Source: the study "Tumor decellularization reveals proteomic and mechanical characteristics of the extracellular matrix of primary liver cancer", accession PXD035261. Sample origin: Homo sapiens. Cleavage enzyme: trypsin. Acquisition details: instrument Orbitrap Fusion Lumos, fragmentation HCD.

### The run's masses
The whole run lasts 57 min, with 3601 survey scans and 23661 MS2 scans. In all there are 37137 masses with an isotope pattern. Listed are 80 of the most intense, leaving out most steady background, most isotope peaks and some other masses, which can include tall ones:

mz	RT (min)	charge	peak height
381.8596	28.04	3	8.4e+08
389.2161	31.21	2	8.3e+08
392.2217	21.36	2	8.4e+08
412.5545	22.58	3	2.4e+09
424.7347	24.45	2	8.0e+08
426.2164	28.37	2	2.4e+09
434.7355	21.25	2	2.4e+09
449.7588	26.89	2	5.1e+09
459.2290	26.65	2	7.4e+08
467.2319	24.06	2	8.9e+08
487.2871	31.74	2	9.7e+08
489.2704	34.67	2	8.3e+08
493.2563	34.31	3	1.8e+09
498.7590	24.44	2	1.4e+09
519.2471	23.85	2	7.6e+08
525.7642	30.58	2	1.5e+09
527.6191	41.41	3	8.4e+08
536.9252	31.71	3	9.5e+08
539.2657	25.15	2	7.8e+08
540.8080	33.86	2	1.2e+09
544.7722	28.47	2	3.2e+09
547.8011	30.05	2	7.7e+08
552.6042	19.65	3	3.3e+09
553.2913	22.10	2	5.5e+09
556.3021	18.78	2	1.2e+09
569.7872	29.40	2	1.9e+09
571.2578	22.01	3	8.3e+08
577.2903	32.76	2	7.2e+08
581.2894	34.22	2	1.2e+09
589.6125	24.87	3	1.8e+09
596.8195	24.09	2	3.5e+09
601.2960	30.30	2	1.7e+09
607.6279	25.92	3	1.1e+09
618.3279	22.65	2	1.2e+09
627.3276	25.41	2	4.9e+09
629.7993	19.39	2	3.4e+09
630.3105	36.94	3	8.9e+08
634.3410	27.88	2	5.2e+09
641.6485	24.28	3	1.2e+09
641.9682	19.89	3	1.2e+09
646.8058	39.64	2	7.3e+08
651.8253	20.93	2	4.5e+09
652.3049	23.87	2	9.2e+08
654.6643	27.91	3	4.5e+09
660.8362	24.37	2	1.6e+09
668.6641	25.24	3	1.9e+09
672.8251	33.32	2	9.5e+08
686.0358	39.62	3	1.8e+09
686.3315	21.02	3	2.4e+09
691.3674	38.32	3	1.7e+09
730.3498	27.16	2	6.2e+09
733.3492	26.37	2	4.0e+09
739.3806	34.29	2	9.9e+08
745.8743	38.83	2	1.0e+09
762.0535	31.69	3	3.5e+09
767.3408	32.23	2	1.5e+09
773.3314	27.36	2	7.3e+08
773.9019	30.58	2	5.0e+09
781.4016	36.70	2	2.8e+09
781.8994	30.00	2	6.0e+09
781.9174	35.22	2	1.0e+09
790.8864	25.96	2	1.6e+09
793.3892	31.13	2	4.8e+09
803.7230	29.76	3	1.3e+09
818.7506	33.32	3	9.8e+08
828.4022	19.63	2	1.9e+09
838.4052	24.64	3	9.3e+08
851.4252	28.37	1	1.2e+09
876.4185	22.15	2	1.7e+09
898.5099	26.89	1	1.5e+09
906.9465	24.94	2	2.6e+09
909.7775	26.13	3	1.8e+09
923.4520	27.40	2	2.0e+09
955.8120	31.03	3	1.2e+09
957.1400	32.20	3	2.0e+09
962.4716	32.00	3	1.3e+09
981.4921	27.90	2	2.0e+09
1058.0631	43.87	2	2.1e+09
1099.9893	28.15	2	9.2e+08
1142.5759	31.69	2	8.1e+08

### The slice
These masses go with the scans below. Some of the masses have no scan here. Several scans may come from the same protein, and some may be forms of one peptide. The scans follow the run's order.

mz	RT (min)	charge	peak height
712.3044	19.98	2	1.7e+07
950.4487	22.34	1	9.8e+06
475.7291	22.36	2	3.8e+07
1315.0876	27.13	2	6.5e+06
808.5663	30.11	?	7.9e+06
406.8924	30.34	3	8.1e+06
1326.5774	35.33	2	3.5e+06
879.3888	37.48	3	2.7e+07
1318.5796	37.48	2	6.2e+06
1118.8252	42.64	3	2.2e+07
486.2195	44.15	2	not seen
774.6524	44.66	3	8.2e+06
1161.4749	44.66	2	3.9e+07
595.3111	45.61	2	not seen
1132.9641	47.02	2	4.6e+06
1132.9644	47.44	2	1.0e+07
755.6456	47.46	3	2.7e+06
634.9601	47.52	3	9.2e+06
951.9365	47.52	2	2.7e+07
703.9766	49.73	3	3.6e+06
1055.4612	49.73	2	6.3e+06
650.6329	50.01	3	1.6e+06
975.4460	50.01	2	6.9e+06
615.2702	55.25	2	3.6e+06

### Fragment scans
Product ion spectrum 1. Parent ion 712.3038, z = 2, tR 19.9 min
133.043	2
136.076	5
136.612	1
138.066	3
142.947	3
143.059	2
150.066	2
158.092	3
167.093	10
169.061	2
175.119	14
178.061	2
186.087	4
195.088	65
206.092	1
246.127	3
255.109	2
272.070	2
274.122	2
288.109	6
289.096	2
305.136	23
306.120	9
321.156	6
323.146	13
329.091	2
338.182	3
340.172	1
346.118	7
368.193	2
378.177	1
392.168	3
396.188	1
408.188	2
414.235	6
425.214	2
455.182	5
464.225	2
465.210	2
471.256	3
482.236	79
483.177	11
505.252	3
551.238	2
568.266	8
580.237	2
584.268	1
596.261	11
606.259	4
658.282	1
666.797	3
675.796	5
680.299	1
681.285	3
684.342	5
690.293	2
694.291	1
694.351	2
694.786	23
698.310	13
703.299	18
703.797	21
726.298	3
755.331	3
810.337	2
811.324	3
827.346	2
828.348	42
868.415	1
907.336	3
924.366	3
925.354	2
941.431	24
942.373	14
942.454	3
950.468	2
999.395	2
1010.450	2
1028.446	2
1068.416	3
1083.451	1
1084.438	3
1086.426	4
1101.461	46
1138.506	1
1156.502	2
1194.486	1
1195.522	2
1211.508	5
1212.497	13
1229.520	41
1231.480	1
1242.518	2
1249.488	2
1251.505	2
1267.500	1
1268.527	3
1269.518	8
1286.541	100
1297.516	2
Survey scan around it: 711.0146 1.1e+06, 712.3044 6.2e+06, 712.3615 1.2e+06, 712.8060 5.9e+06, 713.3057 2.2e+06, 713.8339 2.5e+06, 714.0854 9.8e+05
Ranked matches: unidentified

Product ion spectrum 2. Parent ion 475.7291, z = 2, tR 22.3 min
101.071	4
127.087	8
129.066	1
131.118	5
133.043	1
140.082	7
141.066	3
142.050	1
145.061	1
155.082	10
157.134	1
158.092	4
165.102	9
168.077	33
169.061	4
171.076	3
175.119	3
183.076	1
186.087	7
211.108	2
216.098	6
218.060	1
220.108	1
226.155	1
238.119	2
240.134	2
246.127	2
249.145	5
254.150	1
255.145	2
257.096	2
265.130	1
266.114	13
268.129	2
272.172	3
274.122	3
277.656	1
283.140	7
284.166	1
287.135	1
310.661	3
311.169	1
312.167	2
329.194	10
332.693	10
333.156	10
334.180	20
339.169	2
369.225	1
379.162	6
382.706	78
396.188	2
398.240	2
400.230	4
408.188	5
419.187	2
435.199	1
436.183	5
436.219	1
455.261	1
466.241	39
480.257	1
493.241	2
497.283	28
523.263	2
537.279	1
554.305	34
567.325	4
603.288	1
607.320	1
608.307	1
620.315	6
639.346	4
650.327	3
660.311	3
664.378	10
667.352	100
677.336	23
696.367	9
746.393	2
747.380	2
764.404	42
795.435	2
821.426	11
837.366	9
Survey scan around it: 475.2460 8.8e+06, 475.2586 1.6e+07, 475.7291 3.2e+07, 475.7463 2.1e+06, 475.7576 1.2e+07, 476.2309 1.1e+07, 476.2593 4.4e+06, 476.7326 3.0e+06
Ranked matches:
  IC(+57.02)GPGYQR	99%
Source protein: Fibrillin-1 (FBN1, P35555)
Peak assignments: 101.07 [Imm-Q]; 133.04 [Imm-C(cam)]; 158.09 [y1-NH3]; 175.12 [y1]; 246.13 [a2]; 274.12 [b2]; 310.66 [y5++]; 339.17 [y6++]; 419.19 [y7++]; 466.24 [y3]; 523.26 [y4]; 603.29 [y5-NH3]; 620.32 [y5]; 660.31 [y6-NH3]; 677.34 [y6]; 837.37 [y7]

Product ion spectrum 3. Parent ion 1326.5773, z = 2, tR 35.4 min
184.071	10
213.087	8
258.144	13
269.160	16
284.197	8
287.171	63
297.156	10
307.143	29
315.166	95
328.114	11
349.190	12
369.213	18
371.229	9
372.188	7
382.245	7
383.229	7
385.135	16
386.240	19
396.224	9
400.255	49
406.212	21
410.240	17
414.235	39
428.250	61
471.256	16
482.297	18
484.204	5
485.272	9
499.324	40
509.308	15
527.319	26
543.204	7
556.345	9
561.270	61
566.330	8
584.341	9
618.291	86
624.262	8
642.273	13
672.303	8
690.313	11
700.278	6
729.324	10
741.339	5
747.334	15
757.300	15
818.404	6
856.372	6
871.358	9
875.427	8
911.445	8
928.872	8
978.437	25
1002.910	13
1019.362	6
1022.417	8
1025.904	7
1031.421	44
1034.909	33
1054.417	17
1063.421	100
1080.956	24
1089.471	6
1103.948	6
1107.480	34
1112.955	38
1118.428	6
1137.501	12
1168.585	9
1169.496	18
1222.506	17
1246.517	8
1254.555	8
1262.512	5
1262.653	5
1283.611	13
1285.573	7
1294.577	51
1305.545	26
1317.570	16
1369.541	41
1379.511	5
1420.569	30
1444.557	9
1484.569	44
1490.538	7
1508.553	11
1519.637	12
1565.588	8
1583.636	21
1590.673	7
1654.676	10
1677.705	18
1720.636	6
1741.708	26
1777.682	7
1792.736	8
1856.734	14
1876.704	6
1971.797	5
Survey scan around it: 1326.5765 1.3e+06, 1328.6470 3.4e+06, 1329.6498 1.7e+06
Ranked matches:
  SGIIGVPDDSAVDM(+15.99)DEC(+57.02)KEPDVC(+57.02)K	70%
Peak assignments: 258.14 [b3]; 284.20 [int. GII]; 307.14 [y2]; 328.11 [int. PDD]; 371.23 [b4]; 400.26 [a5]; 406.21 [y3]; 410.24 [b5-H2O]; 428.25 [b5]; 499.32 [a6]; 509.31 [b6-H2O]; 527.32 [b6]; 618.29 [y5]; 729.32 [y6-H2O]; 747.33 [y6]; 875.43 [y7]; 1031.42 [y18-CH4SO++]; 1054.42 [y18-H2O++]; 1063.42 [y18++]; 1080.96 [y19-CH4SO++]; 1103.95 [y19-H2O++]; 1112.96 [y19++]; 1254.56 [y22++]; 1262.51 [y10-NH3]; 1294.58 [prec-CH4SO++]; 1317.57 [prec-H2O++]

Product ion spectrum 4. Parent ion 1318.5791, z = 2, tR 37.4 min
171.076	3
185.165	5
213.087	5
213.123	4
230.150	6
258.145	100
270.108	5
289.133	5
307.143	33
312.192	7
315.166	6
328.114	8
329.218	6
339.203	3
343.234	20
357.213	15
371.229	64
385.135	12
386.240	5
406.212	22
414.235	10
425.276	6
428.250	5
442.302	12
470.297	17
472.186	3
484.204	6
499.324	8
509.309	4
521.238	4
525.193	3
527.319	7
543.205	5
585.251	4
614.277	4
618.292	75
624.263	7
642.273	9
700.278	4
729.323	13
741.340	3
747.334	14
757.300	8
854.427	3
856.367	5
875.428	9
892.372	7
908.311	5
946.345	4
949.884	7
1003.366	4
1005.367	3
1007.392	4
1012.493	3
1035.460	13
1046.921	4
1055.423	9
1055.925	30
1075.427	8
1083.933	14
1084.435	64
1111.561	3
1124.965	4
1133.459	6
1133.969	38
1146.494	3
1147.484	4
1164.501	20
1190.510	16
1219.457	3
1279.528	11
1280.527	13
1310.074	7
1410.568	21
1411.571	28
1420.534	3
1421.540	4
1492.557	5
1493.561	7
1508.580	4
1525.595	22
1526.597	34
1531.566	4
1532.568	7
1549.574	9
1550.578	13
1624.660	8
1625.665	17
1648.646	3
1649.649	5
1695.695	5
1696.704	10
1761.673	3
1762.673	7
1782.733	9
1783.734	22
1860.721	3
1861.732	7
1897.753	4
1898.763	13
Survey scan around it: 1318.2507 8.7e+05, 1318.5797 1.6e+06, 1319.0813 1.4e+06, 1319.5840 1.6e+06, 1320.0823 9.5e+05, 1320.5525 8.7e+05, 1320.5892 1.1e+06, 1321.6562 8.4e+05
Ranked matches:
  SGIIVGPDDSAVDMDEC(+57.02)KEPDVC(+57.02)K	99%
Source protein: Fibrillin-1 (FBN1, P35555)
Peak assignments: 213.09 [int. PD]; 230.15 [a3]; 258.15 [b3]; 270.11 [int. GPD]; 289.13 [y2-H2O]; 307.14 [y2]; 328.11 [int. PDD]; 343.23 [a4]; 371.23 [b4]; 385.14 [int. GPDD]; 406.21 [y3]; 442.30 [a5]; 470.30 [b5]; 472.19 [int. PDVC(+57.02)]; 499.32 [a6]; 509.31 [b6-H2O]; 521.24 [y4]; 527.32 [b6]; 585.25 [int. PDDSAV]; 618.29 [y5]; 729.32 [y6-H2O]; 747.33 [y6]; 854.43 [b9]; 875.43 [y7]; 1012.49 [b11]; 1035.46 [y8]; 1055.42 [y18++]; 1075.43 [y19-NH3++]; 1083.93 [y19++]; 1111.56 [b12]; 1133.46 [y20++]; 1146.49 [y9-H2O]; 1147.48 [y9-NH3]; 1164.50 [y9]; 1279.53 [y10]; 1280.53 [y10 isotope]; 1310.07 [prec-NH3++]; 1410.57 [y11]; 1411.57 [y11 isotope]; 1508.58 [y12-NH3]; 1525.60 [y12]; 1526.60 [y12 isotope]; 1624.66 [y13]; 1695.70 [y14]; 1696.70 [y14 isotope]; 1782.73 [y15]; 1897.75 [y16]

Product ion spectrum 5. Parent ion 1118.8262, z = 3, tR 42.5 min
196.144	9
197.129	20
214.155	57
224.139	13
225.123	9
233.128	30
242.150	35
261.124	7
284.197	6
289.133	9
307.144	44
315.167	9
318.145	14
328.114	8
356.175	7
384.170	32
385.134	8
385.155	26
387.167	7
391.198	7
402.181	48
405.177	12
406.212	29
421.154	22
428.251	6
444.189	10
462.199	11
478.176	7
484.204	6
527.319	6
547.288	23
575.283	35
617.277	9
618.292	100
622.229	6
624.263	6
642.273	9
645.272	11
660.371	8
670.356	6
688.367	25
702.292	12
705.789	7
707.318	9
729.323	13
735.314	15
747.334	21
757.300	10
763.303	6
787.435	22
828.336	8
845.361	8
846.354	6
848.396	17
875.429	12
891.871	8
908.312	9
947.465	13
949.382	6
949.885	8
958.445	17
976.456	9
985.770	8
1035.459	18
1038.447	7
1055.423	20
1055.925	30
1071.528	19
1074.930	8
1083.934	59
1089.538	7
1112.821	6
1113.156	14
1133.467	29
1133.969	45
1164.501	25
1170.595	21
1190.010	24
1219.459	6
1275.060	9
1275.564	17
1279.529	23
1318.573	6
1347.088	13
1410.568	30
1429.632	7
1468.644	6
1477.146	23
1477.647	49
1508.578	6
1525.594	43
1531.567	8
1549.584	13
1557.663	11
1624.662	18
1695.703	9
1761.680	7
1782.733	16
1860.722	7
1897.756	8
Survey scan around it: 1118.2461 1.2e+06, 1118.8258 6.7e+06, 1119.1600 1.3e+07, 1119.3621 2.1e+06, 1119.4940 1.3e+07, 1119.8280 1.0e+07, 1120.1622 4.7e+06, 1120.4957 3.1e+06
Compared with scan 4, the neutral mass is about 718.31 Da heavier. Recurring here: that scan's y12, y13, y14, y15, y16, y18++, y19++ and y20++. Moved by the same mass: that scan's b3 to 976.46 (b9 here), b4 to 1089.54 (b10 here).
Ranked matches:
  QIC(+57.02)PYGSGIIVGPDDSAVDMDEC(+57.02)KEPDVC(+57.02)K	99%
Source protein: Fibrillin-1 (FBN1, P35555)
Peak assignments: 214.16 [a2]; 224.14 [b2-H2O]; 225.12 [b2-NH3]; 242.15 [b2]; 261.12 [y4++]; 284.20 [int. GII]; 289.13 [y2-H2O]; 307.14 [y2]; 315.17 [int. GSGI]; 318.15 [int. PYG]; 328.11 [int. PDD]; 384.17 [b3-H2O]; 385.13 [int. GPDD]; 385.16 [b3-NH3]; 402.18 [b3]; 405.18 [int. PYGS]; 406.21 [y3]; 421.15 [int. C(+57.02)PY]; 462.20 [int. PYGSG]; 478.18 [int. C(+57.02)PYG]; 575.28 [int. PYGSGI]; 618.29 [y5]; 645.27 [b5-NH3]; 702.29 [b6-NH3]; 705.79 [y11++]; 729.32 [y6-H2O]; 747.33 [y6]; 763.30 [y12++]; 845.36 [b8-H2O]; 875.43 [y7]; 891.87 [y15++]; 949.38 [y16++]; 949.89 [y16++ isotope]; 958.45 [b9-H2O]; 976.46 [b9]; 1035.46 [y8]; 1038.45 [y28+++]; 1055.42 [y18++]; 1055.93 [y18++ isotope]; 1071.53 [b10-H2O]; 1074.93 [y19-H2O++]; 1083.93 [y19++]; 1089.54 [b10]; 1112.82 [prec-H2O+++]; 1113.16 [prec-NH3+++]; 1133.47 [y20++]; 1133.97 [y20++ isotope]; 1164.50 [y9]; 1170.60 [b11-H2O]; 1190.01 [y21++]; 1275.06 [y23++]; 1275.56 [y23++ isotope]; 1279.53 [y10]; 1318.57 [y24++]; 1347.09 [y25++]; 1410.57 [y11]; 1468.64 [y27-NH3++]; 1477.15 [y27++]; 1477.65 [y27++ isotope]; 1508.58 [y12-NH3]; 1525.59 [y12]; 1624.66 [y13]; 1695.70 [y14]; 1782.73 [y15]; 1897.76 [y16]

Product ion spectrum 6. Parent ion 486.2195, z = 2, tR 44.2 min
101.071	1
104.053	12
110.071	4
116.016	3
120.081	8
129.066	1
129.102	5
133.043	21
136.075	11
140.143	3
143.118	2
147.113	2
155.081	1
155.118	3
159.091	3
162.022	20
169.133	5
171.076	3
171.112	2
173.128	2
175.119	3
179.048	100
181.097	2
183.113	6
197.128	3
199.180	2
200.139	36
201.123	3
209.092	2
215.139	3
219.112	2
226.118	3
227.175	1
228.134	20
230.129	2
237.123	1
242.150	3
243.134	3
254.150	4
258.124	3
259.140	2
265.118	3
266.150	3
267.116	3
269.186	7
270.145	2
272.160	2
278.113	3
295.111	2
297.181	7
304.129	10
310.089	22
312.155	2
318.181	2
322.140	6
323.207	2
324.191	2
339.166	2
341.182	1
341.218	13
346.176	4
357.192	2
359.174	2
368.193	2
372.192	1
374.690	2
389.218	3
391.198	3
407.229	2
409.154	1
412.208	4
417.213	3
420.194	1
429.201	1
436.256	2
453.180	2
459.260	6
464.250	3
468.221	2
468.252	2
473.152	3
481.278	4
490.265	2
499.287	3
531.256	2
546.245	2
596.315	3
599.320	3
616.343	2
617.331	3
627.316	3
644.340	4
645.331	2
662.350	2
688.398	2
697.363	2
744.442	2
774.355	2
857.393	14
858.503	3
Ranked matches:
  NLIGTYMC(+57.02)	99%
Source protein: Fibrillin-1 (FBN1, P35555)
Peak assignments: 104.05 [Imm-M]; 133.04 [Imm-C(cam)]; 136.08 [Imm-Y]; 143.12 [int. IG-CO]; 171.11 [int. IG]; 179.05 [y1]; 199.18 [int. LI-CO]; 200.14 [a2]; 227.18 [int. LI]; 228.13 [b2]; 237.12 [int. TY-CO]; 254.15 [int. IGT-H2O]; 265.12 [int. TY]; 267.12 [int. YM-CO]; 272.16 [int. IGT]; 295.11 [int. YM]; 304.13 [int. GTY-H2O]; 310.09 [y2]; 322.14 [int. GTY]; 323.21 [b3-H2O]; 324.19 [b3-NH3]; 341.22 [b3]; 453.18 [int. GTYM]; 473.15 [y3]; 481.28 [b5-H2O]; 499.29 [b5]; 644.34 [b6-H2O]; 662.35 [b6]; 857.39 [y7]

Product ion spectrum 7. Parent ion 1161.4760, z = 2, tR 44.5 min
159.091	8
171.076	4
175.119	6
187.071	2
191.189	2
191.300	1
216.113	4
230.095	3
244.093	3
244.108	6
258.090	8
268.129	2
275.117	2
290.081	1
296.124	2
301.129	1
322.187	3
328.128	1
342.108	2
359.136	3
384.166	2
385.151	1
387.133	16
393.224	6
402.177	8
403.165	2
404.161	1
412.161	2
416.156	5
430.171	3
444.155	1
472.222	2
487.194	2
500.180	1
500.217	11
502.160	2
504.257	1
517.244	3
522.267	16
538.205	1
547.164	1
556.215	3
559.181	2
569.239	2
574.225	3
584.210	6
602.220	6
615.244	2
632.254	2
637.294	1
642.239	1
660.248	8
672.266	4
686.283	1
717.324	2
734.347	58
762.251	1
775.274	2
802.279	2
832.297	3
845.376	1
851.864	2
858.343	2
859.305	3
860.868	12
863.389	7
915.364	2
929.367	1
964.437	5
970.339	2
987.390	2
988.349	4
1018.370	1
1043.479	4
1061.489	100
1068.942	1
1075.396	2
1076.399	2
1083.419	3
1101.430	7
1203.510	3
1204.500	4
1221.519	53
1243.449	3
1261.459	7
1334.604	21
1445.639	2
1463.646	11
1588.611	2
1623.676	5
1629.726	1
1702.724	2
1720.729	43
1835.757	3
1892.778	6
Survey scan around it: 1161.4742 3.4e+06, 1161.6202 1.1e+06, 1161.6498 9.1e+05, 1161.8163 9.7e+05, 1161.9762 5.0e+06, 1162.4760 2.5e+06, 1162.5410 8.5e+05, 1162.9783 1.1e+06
Ranked matches:
  GEGWGDPC(+57.02)ELC(+57.02)PTEPDEAFR	99%
Source protein: Fibrillin-1 (FBN1, P35555)
Peak assignments: 159.09 [Imm-W]; 175.12 [y1]; 187.07 [b2]; 216.11 [int. GW-CO]; 230.10 [int. PC(+57.02)-CO]; 244.09 [b3]; 244.11 [int. GW]; 258.09 [int. PC(+57.02)]; 290.08 [int. C(+57.02)E]; 301.13 [int. GWG]; 322.19 [y2]; 359.14 [int. WGD]; 385.15 [int. C(+57.02)EL-H2O]; 387.13 [int. PC(+57.02)E]; 393.22 [y3]; 402.18 [a4]; 403.17 [int. C(+57.02)EL]; 412.16 [b4-H2O]; 416.16 [int. GWGD]; 430.17 [b4]; 472.22 [int. LC(+57.02)PT]; 487.19 [b5]; 500.22 [int. PC(+57.02)EL]; 502.16 [int. DPC(+57.02)E]; 504.26 [y4-H2O]; 522.27 [y4]; 574.23 [a6]; 584.21 [b6-H2O]; 602.22 [b6]; 637.29 [y5]; 660.25 [int. PC(+57.02)ELC(+57.02)]; 717.32 [y6-NH3]; 734.35 [y6]; 845.38 [y7-H2O]; 851.86 [y14-H2O++]; 859.31 [b8]; 860.87 [y14++]; 863.39 [y7]; 964.44 [y8]; 970.34 [b9-H2O]; 988.35 [b9]; 1043.48 [y9-H2O]; 1061.49 [y9]; 1083.42 [b10-H2O]; 1101.43 [b10]; 1203.51 [y10-H2O]; 1204.50 [y10-NH3]; 1221.52 [y10]; 1243.45 [b11-H2O]; 1261.46 [b11]; 1334.60 [y11]; 1445.64 [y12-H2O]; 1463.65 [y12]; 1588.61 [b14]; 1623.68 [y13]; 1702.72 [y14-H2O]; 1720.73 [y14]; 1835.76 [y15]; 1892.78 [y16]

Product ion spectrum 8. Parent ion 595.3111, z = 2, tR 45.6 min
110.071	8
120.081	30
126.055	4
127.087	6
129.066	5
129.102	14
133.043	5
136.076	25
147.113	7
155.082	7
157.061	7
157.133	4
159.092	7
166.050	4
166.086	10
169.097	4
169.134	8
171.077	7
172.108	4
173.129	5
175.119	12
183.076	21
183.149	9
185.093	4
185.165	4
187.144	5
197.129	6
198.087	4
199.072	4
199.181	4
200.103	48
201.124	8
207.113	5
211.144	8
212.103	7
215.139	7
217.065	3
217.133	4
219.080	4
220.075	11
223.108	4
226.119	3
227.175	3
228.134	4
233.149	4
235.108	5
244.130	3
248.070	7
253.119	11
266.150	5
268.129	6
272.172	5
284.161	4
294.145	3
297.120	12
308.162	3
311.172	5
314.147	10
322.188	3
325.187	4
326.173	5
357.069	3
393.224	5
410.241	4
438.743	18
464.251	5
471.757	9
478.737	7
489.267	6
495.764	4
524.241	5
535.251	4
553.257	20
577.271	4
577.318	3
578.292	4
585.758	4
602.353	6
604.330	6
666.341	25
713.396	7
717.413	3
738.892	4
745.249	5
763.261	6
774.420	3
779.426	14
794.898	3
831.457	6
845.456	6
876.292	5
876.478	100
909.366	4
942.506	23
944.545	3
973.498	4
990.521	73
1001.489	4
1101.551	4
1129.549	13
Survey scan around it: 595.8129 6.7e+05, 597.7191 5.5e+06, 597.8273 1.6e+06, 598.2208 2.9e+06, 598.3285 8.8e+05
Ranked matches:
  AQNPLLC(+57.02)AFR	99%
Source protein: Fibrillin-1 (FBN1, P35555) (or a close relative)
Peak assignments: 120.08 [Imm-F]; 133.04 [Imm-C(cam)]; 172.11 [a2]; 175.12 [y1]; 183.08 [b2-NH3]; 183.15 [int. PL-CO]; 199.18 [int. LL-CO]; 200.10 [b2]; 211.14 [int. PL]; 212.10 [int. NP]; 227.18 [int. LL]; 297.12 [b3-NH3]; 314.15 [b3]; 322.19 [y2]; 325.19 [int. NPL]; 393.22 [y3]; 438.74 [y7++]; 495.76 [y8++]; 553.26 [y4]; 666.34 [y5]; 779.43 [y6]; 876.48 [y7]; 973.50 [y8-NH3]; 990.52 [y8]; 1101.55 [y9-NH3]

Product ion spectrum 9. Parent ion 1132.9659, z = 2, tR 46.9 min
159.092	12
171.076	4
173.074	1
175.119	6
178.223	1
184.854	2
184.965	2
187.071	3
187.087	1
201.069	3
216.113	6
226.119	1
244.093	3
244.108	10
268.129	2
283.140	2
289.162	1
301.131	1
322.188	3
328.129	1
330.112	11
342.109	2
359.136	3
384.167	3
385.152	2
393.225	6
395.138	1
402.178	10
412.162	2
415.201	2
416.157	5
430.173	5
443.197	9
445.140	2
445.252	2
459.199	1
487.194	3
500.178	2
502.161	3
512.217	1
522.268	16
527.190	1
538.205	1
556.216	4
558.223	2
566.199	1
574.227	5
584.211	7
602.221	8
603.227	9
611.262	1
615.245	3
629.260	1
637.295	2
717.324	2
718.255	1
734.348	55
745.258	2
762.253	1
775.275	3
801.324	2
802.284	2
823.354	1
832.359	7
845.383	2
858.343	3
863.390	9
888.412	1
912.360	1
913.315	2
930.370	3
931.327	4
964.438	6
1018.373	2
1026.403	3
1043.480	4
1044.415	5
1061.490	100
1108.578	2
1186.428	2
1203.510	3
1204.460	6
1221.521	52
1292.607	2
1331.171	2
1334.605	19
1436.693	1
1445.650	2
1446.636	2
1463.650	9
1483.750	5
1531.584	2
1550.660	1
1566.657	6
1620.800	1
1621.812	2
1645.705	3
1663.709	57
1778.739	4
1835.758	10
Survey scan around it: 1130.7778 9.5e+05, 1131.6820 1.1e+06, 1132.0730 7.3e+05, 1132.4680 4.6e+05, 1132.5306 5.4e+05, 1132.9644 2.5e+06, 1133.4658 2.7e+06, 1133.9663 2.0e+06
Compared with scan 7, this peptide measures about 57.02 Da lighter. Shared peaks include that scan's y6, y7, y8, y9, y10, y11, y12 and y15. Shifted by that mass: scan 7's b3 to 187.07 (b2 here), b5 to 430.17 (b4 here), b8 to 802.28 (b7 here), b9 to 931.33 (b8 here), b10 to 1044.42 (b9 here).
Ranked matches:
  EGWGDPC(+57.02)ELC(+57.02)PTEPDEAFR	98%
Source protein: Fibrillin-1 (FBN1, P35555)
Peak assignments: 159.09 [Imm-W]; 175.12 [y1]; 187.07 [b2]; 216.11 [int. GW-CO]; 244.11 [int. GW]; 301.13 [int. GWG]; 322.19 [y2]; 359.14 [int. WGD]; 393.23 [y3]; 402.18 [a4]; 412.16 [b4-H2O]; 416.16 [int. GWGD]; 430.17 [b4]; 502.16 [int. DPC(+57.02)E]; 522.27 [y4]; 527.19 [b5-H2O]; 611.26 [y10++]; 637.30 [y5]; 717.32 [y6-NH3]; 734.35 [y6]; 802.28 [b7]; 845.38 [y7-H2O]; 863.39 [y7]; 913.32 [b8-H2O]; 931.33 [b8]; 964.44 [y8]; 1026.40 [b9-H2O]; 1043.48 [y9-H2O]; 1044.42 [b9]; 1061.49 [y9]; 1186.43 [b10-H2O]; 1203.51 [y10-H2O]; 1221.52 [y10]; 1334.61 [y11]; 1445.65 [y12-H2O]; 1463.65 [y12]; 1531.58 [b13]; 1835.76 [y15]

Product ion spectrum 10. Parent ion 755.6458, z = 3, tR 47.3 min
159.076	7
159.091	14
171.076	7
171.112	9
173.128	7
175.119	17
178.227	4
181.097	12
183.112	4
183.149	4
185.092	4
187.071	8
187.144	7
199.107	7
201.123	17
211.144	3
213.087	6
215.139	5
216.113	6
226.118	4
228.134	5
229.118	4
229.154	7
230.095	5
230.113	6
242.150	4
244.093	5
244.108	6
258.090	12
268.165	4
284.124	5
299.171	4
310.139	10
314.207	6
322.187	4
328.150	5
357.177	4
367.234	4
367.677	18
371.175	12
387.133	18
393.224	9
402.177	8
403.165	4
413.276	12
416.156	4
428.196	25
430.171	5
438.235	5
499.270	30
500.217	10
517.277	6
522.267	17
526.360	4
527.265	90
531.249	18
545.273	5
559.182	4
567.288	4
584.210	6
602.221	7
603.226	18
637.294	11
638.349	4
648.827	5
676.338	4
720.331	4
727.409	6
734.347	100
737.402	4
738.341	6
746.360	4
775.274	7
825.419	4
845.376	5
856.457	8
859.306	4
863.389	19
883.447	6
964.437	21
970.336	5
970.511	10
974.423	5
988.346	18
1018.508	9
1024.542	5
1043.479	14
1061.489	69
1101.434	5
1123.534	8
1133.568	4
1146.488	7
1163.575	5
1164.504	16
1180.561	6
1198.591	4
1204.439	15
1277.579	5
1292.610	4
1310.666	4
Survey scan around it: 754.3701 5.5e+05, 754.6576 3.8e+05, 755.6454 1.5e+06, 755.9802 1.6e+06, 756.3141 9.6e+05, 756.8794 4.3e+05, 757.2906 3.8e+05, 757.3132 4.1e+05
Same neutral mass as scan 9, at another charge and at about the same time. The peaks in common include that scan's y2, y3, y4, y5, y6, y7, y8 and y9.
Ranked matches:
  EGWGDPC(+57.02)ELC(+57.02)PTEPDEAFR	99%
Source protein: Fibrillin-1 (FBN1, P35555)
Peak assignments: 159.08 [a2]; 159.09 [Imm-W]; 175.12 [y1]; 187.07 [b2]; 310.14 [int. PTE-H2O]; 322.19 [y2]; 328.15 [int. PTE]; 367.68 [y6++]; 371.18 [int. LC(+57.02)P]; 387.13 [int. PC(+57.02)E]; 393.22 [y3]; 402.18 [a4]; 403.17 [int. C(+57.02)EL]; 416.16 [int. GWGD]; 430.17 [b4]; 500.22 [int. PC(+57.02)EL]; 522.27 [y4]; 531.25 [y9++]; 637.29 [y5]; 734.35 [y6]; 845.38 [y7-H2O]; 863.39 [y7]; 964.44 [y8]; 1043.48 [y9-H2O]; 1061.49 [y9]; 1204.44 [b10]

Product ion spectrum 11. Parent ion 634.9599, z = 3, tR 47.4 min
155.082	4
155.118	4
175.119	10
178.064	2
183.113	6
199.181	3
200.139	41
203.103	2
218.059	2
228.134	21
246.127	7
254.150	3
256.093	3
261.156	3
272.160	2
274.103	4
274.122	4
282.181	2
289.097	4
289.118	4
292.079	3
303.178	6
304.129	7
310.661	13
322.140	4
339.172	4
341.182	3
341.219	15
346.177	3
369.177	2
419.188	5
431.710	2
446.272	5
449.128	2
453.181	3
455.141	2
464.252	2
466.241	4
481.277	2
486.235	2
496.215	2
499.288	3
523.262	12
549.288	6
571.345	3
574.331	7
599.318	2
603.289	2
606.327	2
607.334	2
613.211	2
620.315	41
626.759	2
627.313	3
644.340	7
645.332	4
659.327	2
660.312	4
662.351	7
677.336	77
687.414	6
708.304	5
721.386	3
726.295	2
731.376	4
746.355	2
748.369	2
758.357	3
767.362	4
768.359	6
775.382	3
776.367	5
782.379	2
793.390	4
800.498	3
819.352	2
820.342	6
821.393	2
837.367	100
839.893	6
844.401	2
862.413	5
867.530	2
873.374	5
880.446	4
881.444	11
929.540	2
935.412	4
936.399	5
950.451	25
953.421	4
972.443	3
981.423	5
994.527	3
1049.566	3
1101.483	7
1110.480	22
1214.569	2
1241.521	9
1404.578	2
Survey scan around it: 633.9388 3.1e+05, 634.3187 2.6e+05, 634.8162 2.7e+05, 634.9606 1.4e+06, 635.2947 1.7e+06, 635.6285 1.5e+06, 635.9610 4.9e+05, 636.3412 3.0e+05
Compared with scan 6, this peptide measures about 931.43 Da heavier. The peaks in common include that scan's b2, b3, b5 and b6. Moved by the same mass: scan 6's y1 to 1110.48 (y9 here), y2 to 1241.52 (y10 here), y3 to 1404.58 (y11 here).
Ranked matches:
  NLIGTYMC(+57.02)IC(+57.02)GPGYQR	99%
Source protein: Fibrillin-1 (FBN1, P35555)
Peak assignments: 155.08 [int. GP]; 175.12 [y1]; 200.14 [a2]; 218.06 [int. C(+57.02)G]; 228.13 [b2]; 246.13 [int. C(+57.02)I-CO]; 254.15 [int. IGT-H2O]; 272.16 [int. IGT]; 274.12 [int. C(+57.02)I]; 292.08 [int. MC(+57.02)]; 303.18 [y2]; 304.13 [int. GTY-H2O]; 310.66 [y5++]; 322.14 [int. GTY]; 339.17 [y6++]; 341.22 [b3]; 419.19 [y7++]; 453.18 [int. GTYM]; 455.14 [int. YMC(+57.02)]; 466.24 [y3]; 481.28 [b5-H2O]; 499.29 [b5]; 523.26 [y4]; 603.29 [y5-NH3]; 620.32 [y5]; 644.34 [b6-H2O]; 660.31 [y6-NH3]; 662.35 [b6]; 677.34 [y6]; 775.38 [b7-H2O]; 776.37 [b7-NH3]; 793.39 [b7]; 820.34 [y7-NH3]; 837.37 [y7]; 935.41 [b8-H2O]; 936.40 [b8-NH3]; 950.45 [y8]; 953.42 [b8]; 1110.48 [y9]; 1241.52 [y10]; 1404.58 [y11]

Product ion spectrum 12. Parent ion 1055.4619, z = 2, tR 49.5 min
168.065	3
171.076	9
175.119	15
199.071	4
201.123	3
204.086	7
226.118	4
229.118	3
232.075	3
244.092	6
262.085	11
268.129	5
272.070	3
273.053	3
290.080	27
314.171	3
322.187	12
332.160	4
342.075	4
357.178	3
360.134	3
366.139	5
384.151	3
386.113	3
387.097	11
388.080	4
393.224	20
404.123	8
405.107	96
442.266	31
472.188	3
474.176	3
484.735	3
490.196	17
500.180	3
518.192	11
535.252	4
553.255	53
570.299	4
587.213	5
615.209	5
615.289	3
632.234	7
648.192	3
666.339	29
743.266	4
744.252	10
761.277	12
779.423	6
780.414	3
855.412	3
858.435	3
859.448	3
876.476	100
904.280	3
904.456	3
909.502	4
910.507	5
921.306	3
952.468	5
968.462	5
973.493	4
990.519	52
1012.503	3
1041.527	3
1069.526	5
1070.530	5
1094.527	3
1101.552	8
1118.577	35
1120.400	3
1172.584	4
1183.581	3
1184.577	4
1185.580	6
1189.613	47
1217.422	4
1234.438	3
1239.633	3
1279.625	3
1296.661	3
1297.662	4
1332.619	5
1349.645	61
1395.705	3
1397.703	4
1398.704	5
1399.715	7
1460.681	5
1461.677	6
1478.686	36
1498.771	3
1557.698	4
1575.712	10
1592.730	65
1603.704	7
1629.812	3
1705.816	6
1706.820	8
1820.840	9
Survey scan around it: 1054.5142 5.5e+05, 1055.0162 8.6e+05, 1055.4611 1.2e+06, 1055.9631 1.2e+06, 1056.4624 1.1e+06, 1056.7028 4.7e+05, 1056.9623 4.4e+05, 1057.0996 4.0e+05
Compared with scan 8, this peptide measures about 920.30 Da heavier. The peaks in common include scan 8's y1, y2, y3, y4, y5, y6, y7 and y8. Shifted by that mass: that scan's b2 to 1120.40 (b9 here), b3 to 1234.44 (b10 here).
Ranked matches:
  C(+57.02)EDINEC(+57.02)AQNPLLC(+57.02)AFR	99%
Source protein: Fibrillin-1 (FBN1, P35555) (or a close relative)
Peak assignments: 175.12 [y1]; 201.12 [int. DI-CO]; 229.12 [int. DI]; 232.08 [int. C(+57.02)A]; 244.09 [int. NE]; 262.09 [a2]; 272.07 [b2-H2O]; 290.08 [b2]; 322.19 [y2]; 357.18 [int. INE]; 360.13 [int. C(+57.02)AQ]; 386.11 [int. NEC(+57.02)-H2O]; 387.10 [b3-H2O]; 393.22 [y3]; 404.12 [int. NEC(+57.02)]; 405.11 [b3]; 474.18 [int. C(+57.02)AQN]; 490.20 [a4]; 500.18 [b4-H2O]; 518.19 [b4]; 553.26 [y4]; 615.21 [b5-NH3]; 632.23 [b5]; 666.34 [y5]; 743.27 [b6-H2O]; 744.25 [b6-NH3]; 761.28 [b6]; 779.42 [y6]; 859.45 [y7-NH3]; 876.48 [y7]; 904.28 [b7-NH3]; 921.31 [b7]; 973.49 [y8-NH3]; 990.52 [y8]; 1101.55 [y9-NH3]; 1118.58 [y9]; 1120.40 [b9]; 1172.58 [y10-NH3]; 1189.61 [y10]; 1217.42 [b10-NH3]; 1234.44 [b10]; 1332.62 [y11-NH3]; 1349.65 [y11]; 1460.68 [y12-H2O]; 1461.68 [y12-H2O isotope]; 1478.69 [y12]; 1575.71 [y13-NH3]; 1592.73 [y13]; 1705.82 [y14]; 1706.82 [y14 isotope]; 1820.84 [y15]

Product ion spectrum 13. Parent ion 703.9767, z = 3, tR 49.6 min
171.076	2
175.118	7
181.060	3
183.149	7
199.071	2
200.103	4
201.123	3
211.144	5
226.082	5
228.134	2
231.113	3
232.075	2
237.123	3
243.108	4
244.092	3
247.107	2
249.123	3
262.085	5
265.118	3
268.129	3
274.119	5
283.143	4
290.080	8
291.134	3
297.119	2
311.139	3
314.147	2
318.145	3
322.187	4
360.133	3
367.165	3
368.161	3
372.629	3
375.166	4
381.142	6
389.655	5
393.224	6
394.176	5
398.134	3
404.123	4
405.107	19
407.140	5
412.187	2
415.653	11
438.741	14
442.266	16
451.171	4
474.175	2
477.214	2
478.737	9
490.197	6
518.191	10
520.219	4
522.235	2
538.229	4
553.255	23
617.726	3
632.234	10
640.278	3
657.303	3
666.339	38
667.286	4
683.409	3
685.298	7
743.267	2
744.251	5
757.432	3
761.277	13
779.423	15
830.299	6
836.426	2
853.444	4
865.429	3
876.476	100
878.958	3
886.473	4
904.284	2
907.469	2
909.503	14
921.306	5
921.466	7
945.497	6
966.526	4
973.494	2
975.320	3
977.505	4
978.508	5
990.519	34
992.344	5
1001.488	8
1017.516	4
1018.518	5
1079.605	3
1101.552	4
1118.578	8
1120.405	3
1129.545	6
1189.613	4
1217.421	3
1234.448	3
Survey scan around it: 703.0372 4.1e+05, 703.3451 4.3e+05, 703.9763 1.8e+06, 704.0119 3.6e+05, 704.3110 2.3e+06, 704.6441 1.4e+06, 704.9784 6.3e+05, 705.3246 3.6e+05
The same neutral mass as scan 12, at another charge and at about the same time. Recurring here: scan 12's y3, y4, y5, y6, y7, y8, y9 and y10.
Ranked matches:
  C(+57.02)EDINEC(+57.02)AQNPLLC(+57.02)AFR	99%
Source protein: Fibrillin-1 (FBN1, P35555) (or a close relative)
Peak assignments: 175.12 [y1]; 183.15 [int. PL-CO]; 200.10 [int. AQ]; 211.14 [int. PL]; 226.08 [int. NE-H2O]; 228.13 [int. IN]; 232.08 [int. C(+57.02)A]; 243.11 [int. QN]; 244.09 [int. NE]; 262.09 [a2]; 290.08 [b2]; 314.15 [int. AQN]; 322.19 [y2]; 360.13 [int. C(+57.02)AQ]; 393.22 [y3]; 404.12 [int. NEC(+57.02)]; 405.11 [b3]; 438.74 [y7++]; 474.18 [int. C(+57.02)AQN]; 490.20 [a4]; 518.19 [b4]; 553.26 [y4]; 632.23 [b5]; 666.34 [y5]; 743.27 [b6-H2O]; 744.25 [b6-NH3]; 761.28 [b6]; 779.42 [y6]; 876.48 [y7]; 904.28 [b7-NH3]; 921.31 [b7]; 973.49 [y8-NH3]; 975.32 [b8-NH3]; 990.52 [y8]; 992.34 [b8]; 1101.55 [y9-NH3]; 1118.58 [y9]; 1120.41 [b9]; 1189.61 [y10]; 1217.42 [b10-NH3]; 1234.45 [b10]

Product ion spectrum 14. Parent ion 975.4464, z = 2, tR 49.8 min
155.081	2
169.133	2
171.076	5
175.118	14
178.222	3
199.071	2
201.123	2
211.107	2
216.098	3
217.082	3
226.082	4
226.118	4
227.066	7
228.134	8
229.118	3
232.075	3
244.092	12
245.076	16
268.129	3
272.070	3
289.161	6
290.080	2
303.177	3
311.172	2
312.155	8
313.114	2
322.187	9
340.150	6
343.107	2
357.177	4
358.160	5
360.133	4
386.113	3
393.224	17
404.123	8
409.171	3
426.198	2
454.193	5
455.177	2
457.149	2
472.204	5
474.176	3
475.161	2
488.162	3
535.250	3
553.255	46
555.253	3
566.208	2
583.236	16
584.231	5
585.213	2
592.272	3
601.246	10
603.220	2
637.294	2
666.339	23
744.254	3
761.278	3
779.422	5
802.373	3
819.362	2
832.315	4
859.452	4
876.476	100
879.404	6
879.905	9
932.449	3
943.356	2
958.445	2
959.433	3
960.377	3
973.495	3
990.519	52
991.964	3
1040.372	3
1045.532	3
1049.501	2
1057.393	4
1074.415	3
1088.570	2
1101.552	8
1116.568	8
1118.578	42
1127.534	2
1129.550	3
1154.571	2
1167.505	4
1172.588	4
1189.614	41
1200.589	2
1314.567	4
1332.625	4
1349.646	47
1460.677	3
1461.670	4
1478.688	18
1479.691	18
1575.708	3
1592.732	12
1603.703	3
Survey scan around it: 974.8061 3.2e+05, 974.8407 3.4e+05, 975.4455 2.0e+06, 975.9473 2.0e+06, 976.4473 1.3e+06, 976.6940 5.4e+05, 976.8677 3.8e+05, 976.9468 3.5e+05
Compared with scan 13, this peptide measures about 160.03 Da lighter. Shared peaks include scan 13's y3, y4, y5, y6, y7, y8, y9 and y10. Shifted by that mass: scan 13's b3 to 245.08 (b2 here), b4 to 358.16 (b3 here), b5 to 472.20 (b4 here), b6 to 601.25 (b5 here), b7 to 761.28 (b6 here).
Ranked matches:
  EDINEC(+57.02)AQNPLLC(+57.02)AFR	99%
Source protein: Fibrillin-1 (FBN1, P35555) (or a close relative)
Peak assignments: 175.12 [y1]; 201.12 [int. DI-CO]; 216.10 [int. NE-CO]; 217.08 [a2]; 226.08 [int. NE-H2O]; 227.07 [b2-H2O]; 228.13 [int. IN]; 229.12 [int. DI]; 232.08 [int. C(+57.02)A]; 244.09 [int. NE]; 245.08 [b2]; 272.07 [int. EC(+57.02)-H2O]; 290.08 [int. EC(+57.02)]; 322.19 [y2]; 340.15 [b3-H2O]; 357.18 [int. INE]; 358.16 [b3]; 360.13 [int. C(+57.02)AQ]; 386.11 [int. NEC(+57.02)-H2O]; 393.22 [y3]; 404.12 [int. NEC(+57.02)]; 454.19 [b4-H2O]; 455.18 [b4-NH3]; 472.20 [b4]; 474.18 [int. C(+57.02)AQN]; 475.16 [int. NEC(+57.02)A]; 553.26 [y4]; 583.24 [b5-H2O]; 601.25 [b5]; 666.34 [y5]; 744.25 [b6-NH3]; 761.28 [b6]; 779.42 [y6]; 832.32 [b7]; 859.45 [y7-NH3]; 876.48 [y7]; 960.38 [b8]; 973.50 [y8-NH3]; 990.52 [y8]; 1057.39 [b9-NH3]; 1074.42 [b9]; 1101.55 [y9-NH3]; 1118.58 [y9]; 1172.59 [y10-NH3]; 1189.61 [y10]; 1332.63 [y11-NH3]; 1349.65 [y11]; 1460.68 [y12-H2O]; 1461.67 [y12-NH3]; 1478.69 [y12]; 1479.69 [y12 isotope]; 1575.71 [y13-NH3]; 1592.73 [y13]

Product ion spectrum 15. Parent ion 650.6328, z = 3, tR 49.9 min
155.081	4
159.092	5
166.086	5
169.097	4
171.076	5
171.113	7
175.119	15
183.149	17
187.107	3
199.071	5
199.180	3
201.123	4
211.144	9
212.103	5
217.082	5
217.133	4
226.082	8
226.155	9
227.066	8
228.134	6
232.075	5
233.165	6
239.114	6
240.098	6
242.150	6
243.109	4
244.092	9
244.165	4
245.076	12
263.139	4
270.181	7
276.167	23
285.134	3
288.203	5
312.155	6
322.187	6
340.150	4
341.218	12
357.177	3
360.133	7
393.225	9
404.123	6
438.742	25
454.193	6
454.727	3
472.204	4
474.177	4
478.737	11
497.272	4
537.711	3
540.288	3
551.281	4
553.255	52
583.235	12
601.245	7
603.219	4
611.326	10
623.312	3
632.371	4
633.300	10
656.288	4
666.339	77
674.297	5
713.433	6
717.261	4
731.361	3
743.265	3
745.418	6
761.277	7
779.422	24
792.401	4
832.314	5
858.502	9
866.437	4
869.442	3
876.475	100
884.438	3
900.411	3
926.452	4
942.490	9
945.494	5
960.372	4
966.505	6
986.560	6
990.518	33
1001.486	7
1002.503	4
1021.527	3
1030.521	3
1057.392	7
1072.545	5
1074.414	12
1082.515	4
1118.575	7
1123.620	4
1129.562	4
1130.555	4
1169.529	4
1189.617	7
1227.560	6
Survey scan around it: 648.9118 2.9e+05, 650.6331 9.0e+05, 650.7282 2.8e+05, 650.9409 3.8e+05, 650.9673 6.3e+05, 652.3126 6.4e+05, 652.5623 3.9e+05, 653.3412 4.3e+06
The same neutral mass as scan 14, at another charge and at about the same time. The peaks in common include that scan's y3, y4, y5, y6, y7, y8, y9 and y10.
Ranked matches:
  EDINEC(+57.02)AQNPLLC(+57.02)AFR	99%
Source protein: Fibrillin-1 (FBN1, P35555) (or a close relative)
Peak assignments: 175.12 [y1]; 183.15 [int. PL-CO]; 211.14 [int. PL]; 212.10 [int. NP]; 217.08 [a2]; 226.08 [int. NE-H2O]; 227.07 [b2-H2O]; 228.13 [int. IN]; 232.08 [int. C(+57.02)A]; 243.11 [int. QN]; 244.09 [int. NE]; 245.08 [b2]; 322.19 [y2]; 340.15 [b3-H2O]; 357.18 [int. INE]; 360.13 [int. C(+57.02)AQ]; 393.23 [y3]; 404.12 [int. NEC(+57.02)]; 438.74 [y7++]; 454.19 [b4-H2O]; 472.20 [b4]; 474.18 [int. C(+57.02)AQN]; 551.28 [y9-NH3++]; 553.26 [y4]; 583.24 [b5-H2O]; 601.25 [b5]; 666.34 [y5]; 743.27 [b6-H2O]; 761.28 [b6]; 779.42 [y6]; 832.31 [b7]; 876.48 [y7]; 960.37 [b8]; 990.52 [y8]; 1057.39 [b9-NH3]; 1074.41 [b9]; 1118.58 [y9]; 1189.62 [y10]

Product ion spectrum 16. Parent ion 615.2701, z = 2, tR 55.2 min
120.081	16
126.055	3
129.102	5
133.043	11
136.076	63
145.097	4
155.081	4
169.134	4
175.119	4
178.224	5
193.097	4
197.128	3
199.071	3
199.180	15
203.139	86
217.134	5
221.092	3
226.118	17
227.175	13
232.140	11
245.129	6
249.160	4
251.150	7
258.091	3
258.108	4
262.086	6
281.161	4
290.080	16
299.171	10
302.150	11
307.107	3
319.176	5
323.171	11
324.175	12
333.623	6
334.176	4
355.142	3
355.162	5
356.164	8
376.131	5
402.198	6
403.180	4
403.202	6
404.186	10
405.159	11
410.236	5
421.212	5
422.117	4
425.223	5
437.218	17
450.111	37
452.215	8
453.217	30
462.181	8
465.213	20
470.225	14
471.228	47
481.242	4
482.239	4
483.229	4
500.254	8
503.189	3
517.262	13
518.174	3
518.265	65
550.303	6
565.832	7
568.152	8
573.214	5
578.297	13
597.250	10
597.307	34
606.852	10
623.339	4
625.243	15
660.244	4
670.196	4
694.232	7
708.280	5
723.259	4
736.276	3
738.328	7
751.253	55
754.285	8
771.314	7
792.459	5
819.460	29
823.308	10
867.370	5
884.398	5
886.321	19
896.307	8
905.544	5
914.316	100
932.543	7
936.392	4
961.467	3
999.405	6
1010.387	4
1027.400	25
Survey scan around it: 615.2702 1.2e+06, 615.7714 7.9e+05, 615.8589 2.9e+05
Ranked matches:
  C(+57.02)EC(+57.02)PFGYILA	99%
Source protein: Fibrillin-1 (FBN1, P35555)
Peak assignments: 120.08 [Imm-F]; 133.04 [a1]; 136.08 [Imm-Y]; 203.14 [y2]; 262.09 [a2]; 290.08 [b2]; 302.15 [int. PFG]; 334.18 [int. GYI]; 405.16 [int. C(+57.02)PF]; 422.12 [a3]; 450.11 [b3]; 462.18 [int. C(+57.02)PFG]; 465.21 [int. PFGY]; 481.24 [int. FGYI]; 578.30 [int. PFGYI]; 694.23 [b5]; 723.26 [a6]; 751.25 [b6]; 886.32 [a7]; 896.31 [b7-H2O]; 914.32 [b7]; 999.41 [a8]; 1027.40 [b8]

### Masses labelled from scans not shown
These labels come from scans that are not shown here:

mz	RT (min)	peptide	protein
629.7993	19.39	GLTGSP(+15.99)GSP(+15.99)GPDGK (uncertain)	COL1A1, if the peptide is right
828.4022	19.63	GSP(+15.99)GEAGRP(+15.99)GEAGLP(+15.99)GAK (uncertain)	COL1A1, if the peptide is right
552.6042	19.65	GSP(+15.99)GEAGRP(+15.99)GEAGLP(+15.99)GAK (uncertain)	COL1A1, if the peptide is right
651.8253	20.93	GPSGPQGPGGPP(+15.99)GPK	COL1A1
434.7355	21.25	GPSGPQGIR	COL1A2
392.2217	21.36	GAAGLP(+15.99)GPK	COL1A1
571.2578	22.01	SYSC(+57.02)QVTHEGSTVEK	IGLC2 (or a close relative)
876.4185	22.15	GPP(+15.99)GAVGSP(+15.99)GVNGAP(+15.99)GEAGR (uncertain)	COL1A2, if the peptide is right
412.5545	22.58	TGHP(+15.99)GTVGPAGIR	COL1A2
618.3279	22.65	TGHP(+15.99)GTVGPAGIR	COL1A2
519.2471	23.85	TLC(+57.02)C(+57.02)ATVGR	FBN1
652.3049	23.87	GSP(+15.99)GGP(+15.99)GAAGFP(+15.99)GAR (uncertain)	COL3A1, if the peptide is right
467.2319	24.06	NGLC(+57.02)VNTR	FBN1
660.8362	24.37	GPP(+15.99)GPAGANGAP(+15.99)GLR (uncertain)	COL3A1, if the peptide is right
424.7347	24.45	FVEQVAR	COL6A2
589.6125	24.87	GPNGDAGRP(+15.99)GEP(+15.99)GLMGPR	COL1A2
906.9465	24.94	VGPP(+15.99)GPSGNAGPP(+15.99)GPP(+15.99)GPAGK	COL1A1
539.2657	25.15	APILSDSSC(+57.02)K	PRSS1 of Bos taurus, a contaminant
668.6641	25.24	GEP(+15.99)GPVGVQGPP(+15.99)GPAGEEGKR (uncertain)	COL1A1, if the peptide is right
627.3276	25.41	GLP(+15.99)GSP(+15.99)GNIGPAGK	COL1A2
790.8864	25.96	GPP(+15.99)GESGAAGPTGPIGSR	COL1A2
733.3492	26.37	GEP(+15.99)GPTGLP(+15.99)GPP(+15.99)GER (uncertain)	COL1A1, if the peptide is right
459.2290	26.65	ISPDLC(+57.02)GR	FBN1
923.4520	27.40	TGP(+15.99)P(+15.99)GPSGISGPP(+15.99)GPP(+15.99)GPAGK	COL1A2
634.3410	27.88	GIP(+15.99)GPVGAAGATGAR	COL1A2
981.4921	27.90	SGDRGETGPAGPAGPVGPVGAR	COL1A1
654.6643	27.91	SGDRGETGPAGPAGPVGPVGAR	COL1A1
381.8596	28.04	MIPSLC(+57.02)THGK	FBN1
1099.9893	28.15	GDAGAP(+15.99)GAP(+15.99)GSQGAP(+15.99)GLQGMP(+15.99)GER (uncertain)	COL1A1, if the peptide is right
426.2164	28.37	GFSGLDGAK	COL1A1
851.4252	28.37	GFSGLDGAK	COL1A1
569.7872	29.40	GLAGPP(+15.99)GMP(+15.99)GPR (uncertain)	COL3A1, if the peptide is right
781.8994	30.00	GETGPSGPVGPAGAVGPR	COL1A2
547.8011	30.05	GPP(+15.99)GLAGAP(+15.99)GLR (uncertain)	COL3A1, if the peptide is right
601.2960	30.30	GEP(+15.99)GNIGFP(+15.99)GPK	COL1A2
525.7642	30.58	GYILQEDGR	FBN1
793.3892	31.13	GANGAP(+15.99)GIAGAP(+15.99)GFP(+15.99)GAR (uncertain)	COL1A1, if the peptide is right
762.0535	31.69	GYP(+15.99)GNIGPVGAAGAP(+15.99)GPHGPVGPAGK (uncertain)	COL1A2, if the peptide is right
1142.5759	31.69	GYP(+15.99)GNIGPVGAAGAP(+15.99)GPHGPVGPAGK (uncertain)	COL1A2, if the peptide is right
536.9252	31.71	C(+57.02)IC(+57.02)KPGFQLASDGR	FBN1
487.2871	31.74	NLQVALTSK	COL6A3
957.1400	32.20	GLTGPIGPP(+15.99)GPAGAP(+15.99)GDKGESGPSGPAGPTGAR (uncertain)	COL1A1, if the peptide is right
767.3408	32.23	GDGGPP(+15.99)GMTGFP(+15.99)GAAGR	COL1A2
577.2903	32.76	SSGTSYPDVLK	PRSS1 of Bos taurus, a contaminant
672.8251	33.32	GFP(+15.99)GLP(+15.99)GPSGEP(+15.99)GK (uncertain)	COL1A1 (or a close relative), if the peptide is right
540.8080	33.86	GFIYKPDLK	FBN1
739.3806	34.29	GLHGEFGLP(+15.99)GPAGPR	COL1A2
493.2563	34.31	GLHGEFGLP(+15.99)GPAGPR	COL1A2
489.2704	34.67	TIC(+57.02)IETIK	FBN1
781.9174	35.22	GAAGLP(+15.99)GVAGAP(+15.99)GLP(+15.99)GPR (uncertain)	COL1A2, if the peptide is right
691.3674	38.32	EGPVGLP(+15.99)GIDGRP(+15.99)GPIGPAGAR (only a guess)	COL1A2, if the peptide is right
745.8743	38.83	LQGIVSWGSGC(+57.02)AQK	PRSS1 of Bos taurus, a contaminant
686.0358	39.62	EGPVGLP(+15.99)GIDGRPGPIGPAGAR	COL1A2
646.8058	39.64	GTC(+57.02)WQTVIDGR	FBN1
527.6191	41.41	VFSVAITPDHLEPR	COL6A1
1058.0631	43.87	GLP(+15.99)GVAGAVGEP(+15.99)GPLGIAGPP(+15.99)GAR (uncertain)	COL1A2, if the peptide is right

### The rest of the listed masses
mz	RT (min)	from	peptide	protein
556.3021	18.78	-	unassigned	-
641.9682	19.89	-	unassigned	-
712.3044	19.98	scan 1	unassigned	-
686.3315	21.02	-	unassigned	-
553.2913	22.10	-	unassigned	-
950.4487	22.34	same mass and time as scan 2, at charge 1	IC(+57.02)GPGYQR	FBN1
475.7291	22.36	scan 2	IC(+57.02)GPGYQR	FBN1
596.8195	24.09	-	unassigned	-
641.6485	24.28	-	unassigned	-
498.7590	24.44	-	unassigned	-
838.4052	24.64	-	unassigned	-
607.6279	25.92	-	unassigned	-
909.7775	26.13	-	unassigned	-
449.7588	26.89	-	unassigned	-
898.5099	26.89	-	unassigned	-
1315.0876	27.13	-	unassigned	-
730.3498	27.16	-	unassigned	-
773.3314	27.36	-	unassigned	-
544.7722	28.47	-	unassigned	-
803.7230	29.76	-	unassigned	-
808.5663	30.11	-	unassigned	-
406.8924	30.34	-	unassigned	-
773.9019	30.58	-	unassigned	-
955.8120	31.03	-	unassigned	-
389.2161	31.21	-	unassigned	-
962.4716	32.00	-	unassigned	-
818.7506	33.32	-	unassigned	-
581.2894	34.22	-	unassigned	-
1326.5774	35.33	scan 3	SGIIGVPDDSAVDM(+15.99)DEC(+57.02)KEPDVC(+57.02)K (uncertain)	-
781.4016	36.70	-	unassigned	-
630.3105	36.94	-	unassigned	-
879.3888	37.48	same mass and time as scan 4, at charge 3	SGIIVGPDDSAVDMDEC(+57.02)KEPDVC(+57.02)K	FBN1
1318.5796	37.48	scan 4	SGIIVGPDDSAVDMDEC(+57.02)KEPDVC(+57.02)K	FBN1
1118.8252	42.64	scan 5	QIC(+57.02)PYGSGIIVGPDDSAVDMDEC(+57.02)KEPDVC(+57.02)K	FBN1
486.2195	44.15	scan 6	NLIGTYMC(+57.02)	FBN1
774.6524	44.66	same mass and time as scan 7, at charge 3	GEGWGDPC(+57.02)ELC(+57.02)PTEPDEAFR	FBN1
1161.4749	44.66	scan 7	GEGWGDPC(+57.02)ELC(+57.02)PTEPDEAFR	FBN1
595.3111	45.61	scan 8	AQNPLLC(+57.02)AFR	FBN1 (or a close relative)
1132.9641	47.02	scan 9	EGWGDPC(+57.02)ELC(+57.02)PTEPDEAFR	FBN1
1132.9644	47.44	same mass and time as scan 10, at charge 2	EGWGDPC(+57.02)ELC(+57.02)PTEPDEAFR	FBN1
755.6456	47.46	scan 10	EGWGDPC(+57.02)ELC(+57.02)PTEPDEAFR	FBN1
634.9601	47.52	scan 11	NLIGTYMC(+57.02)IC(+57.02)GPGYQR	FBN1
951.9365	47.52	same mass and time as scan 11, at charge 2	NLIGTYMC(+57.02)IC(+57.02)GPGYQR	FBN1
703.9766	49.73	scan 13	C(+57.02)EDINEC(+57.02)AQNPLLC(+57.02)AFR	FBN1 (or a close relative)
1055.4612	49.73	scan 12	C(+57.02)EDINEC(+57.02)AQNPLLC(+57.02)AFR	FBN1 (or a close relative)
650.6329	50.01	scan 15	EDINEC(+57.02)AQNPLLC(+57.02)AFR	FBN1 (or a close relative)
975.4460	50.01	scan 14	EDINEC(+57.02)AQNPLLC(+57.02)AFR	FBN1 (or a close relative)
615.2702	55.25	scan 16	C(+57.02)EC(+57.02)PFGYILA	FBN1

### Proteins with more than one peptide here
- Scans 2, 4, 5, 6, 7, 8, 9, 10, 11, 12, 13, 14, 15 and 16: 11 peptides of Fibrillin-1 (FBN1, P35555). These scans cover residues 2089-2138, 2151-2160, 2204-2220 and 2267-2282 of its 2871 residues. 3 of the peptides could also come from a close relative.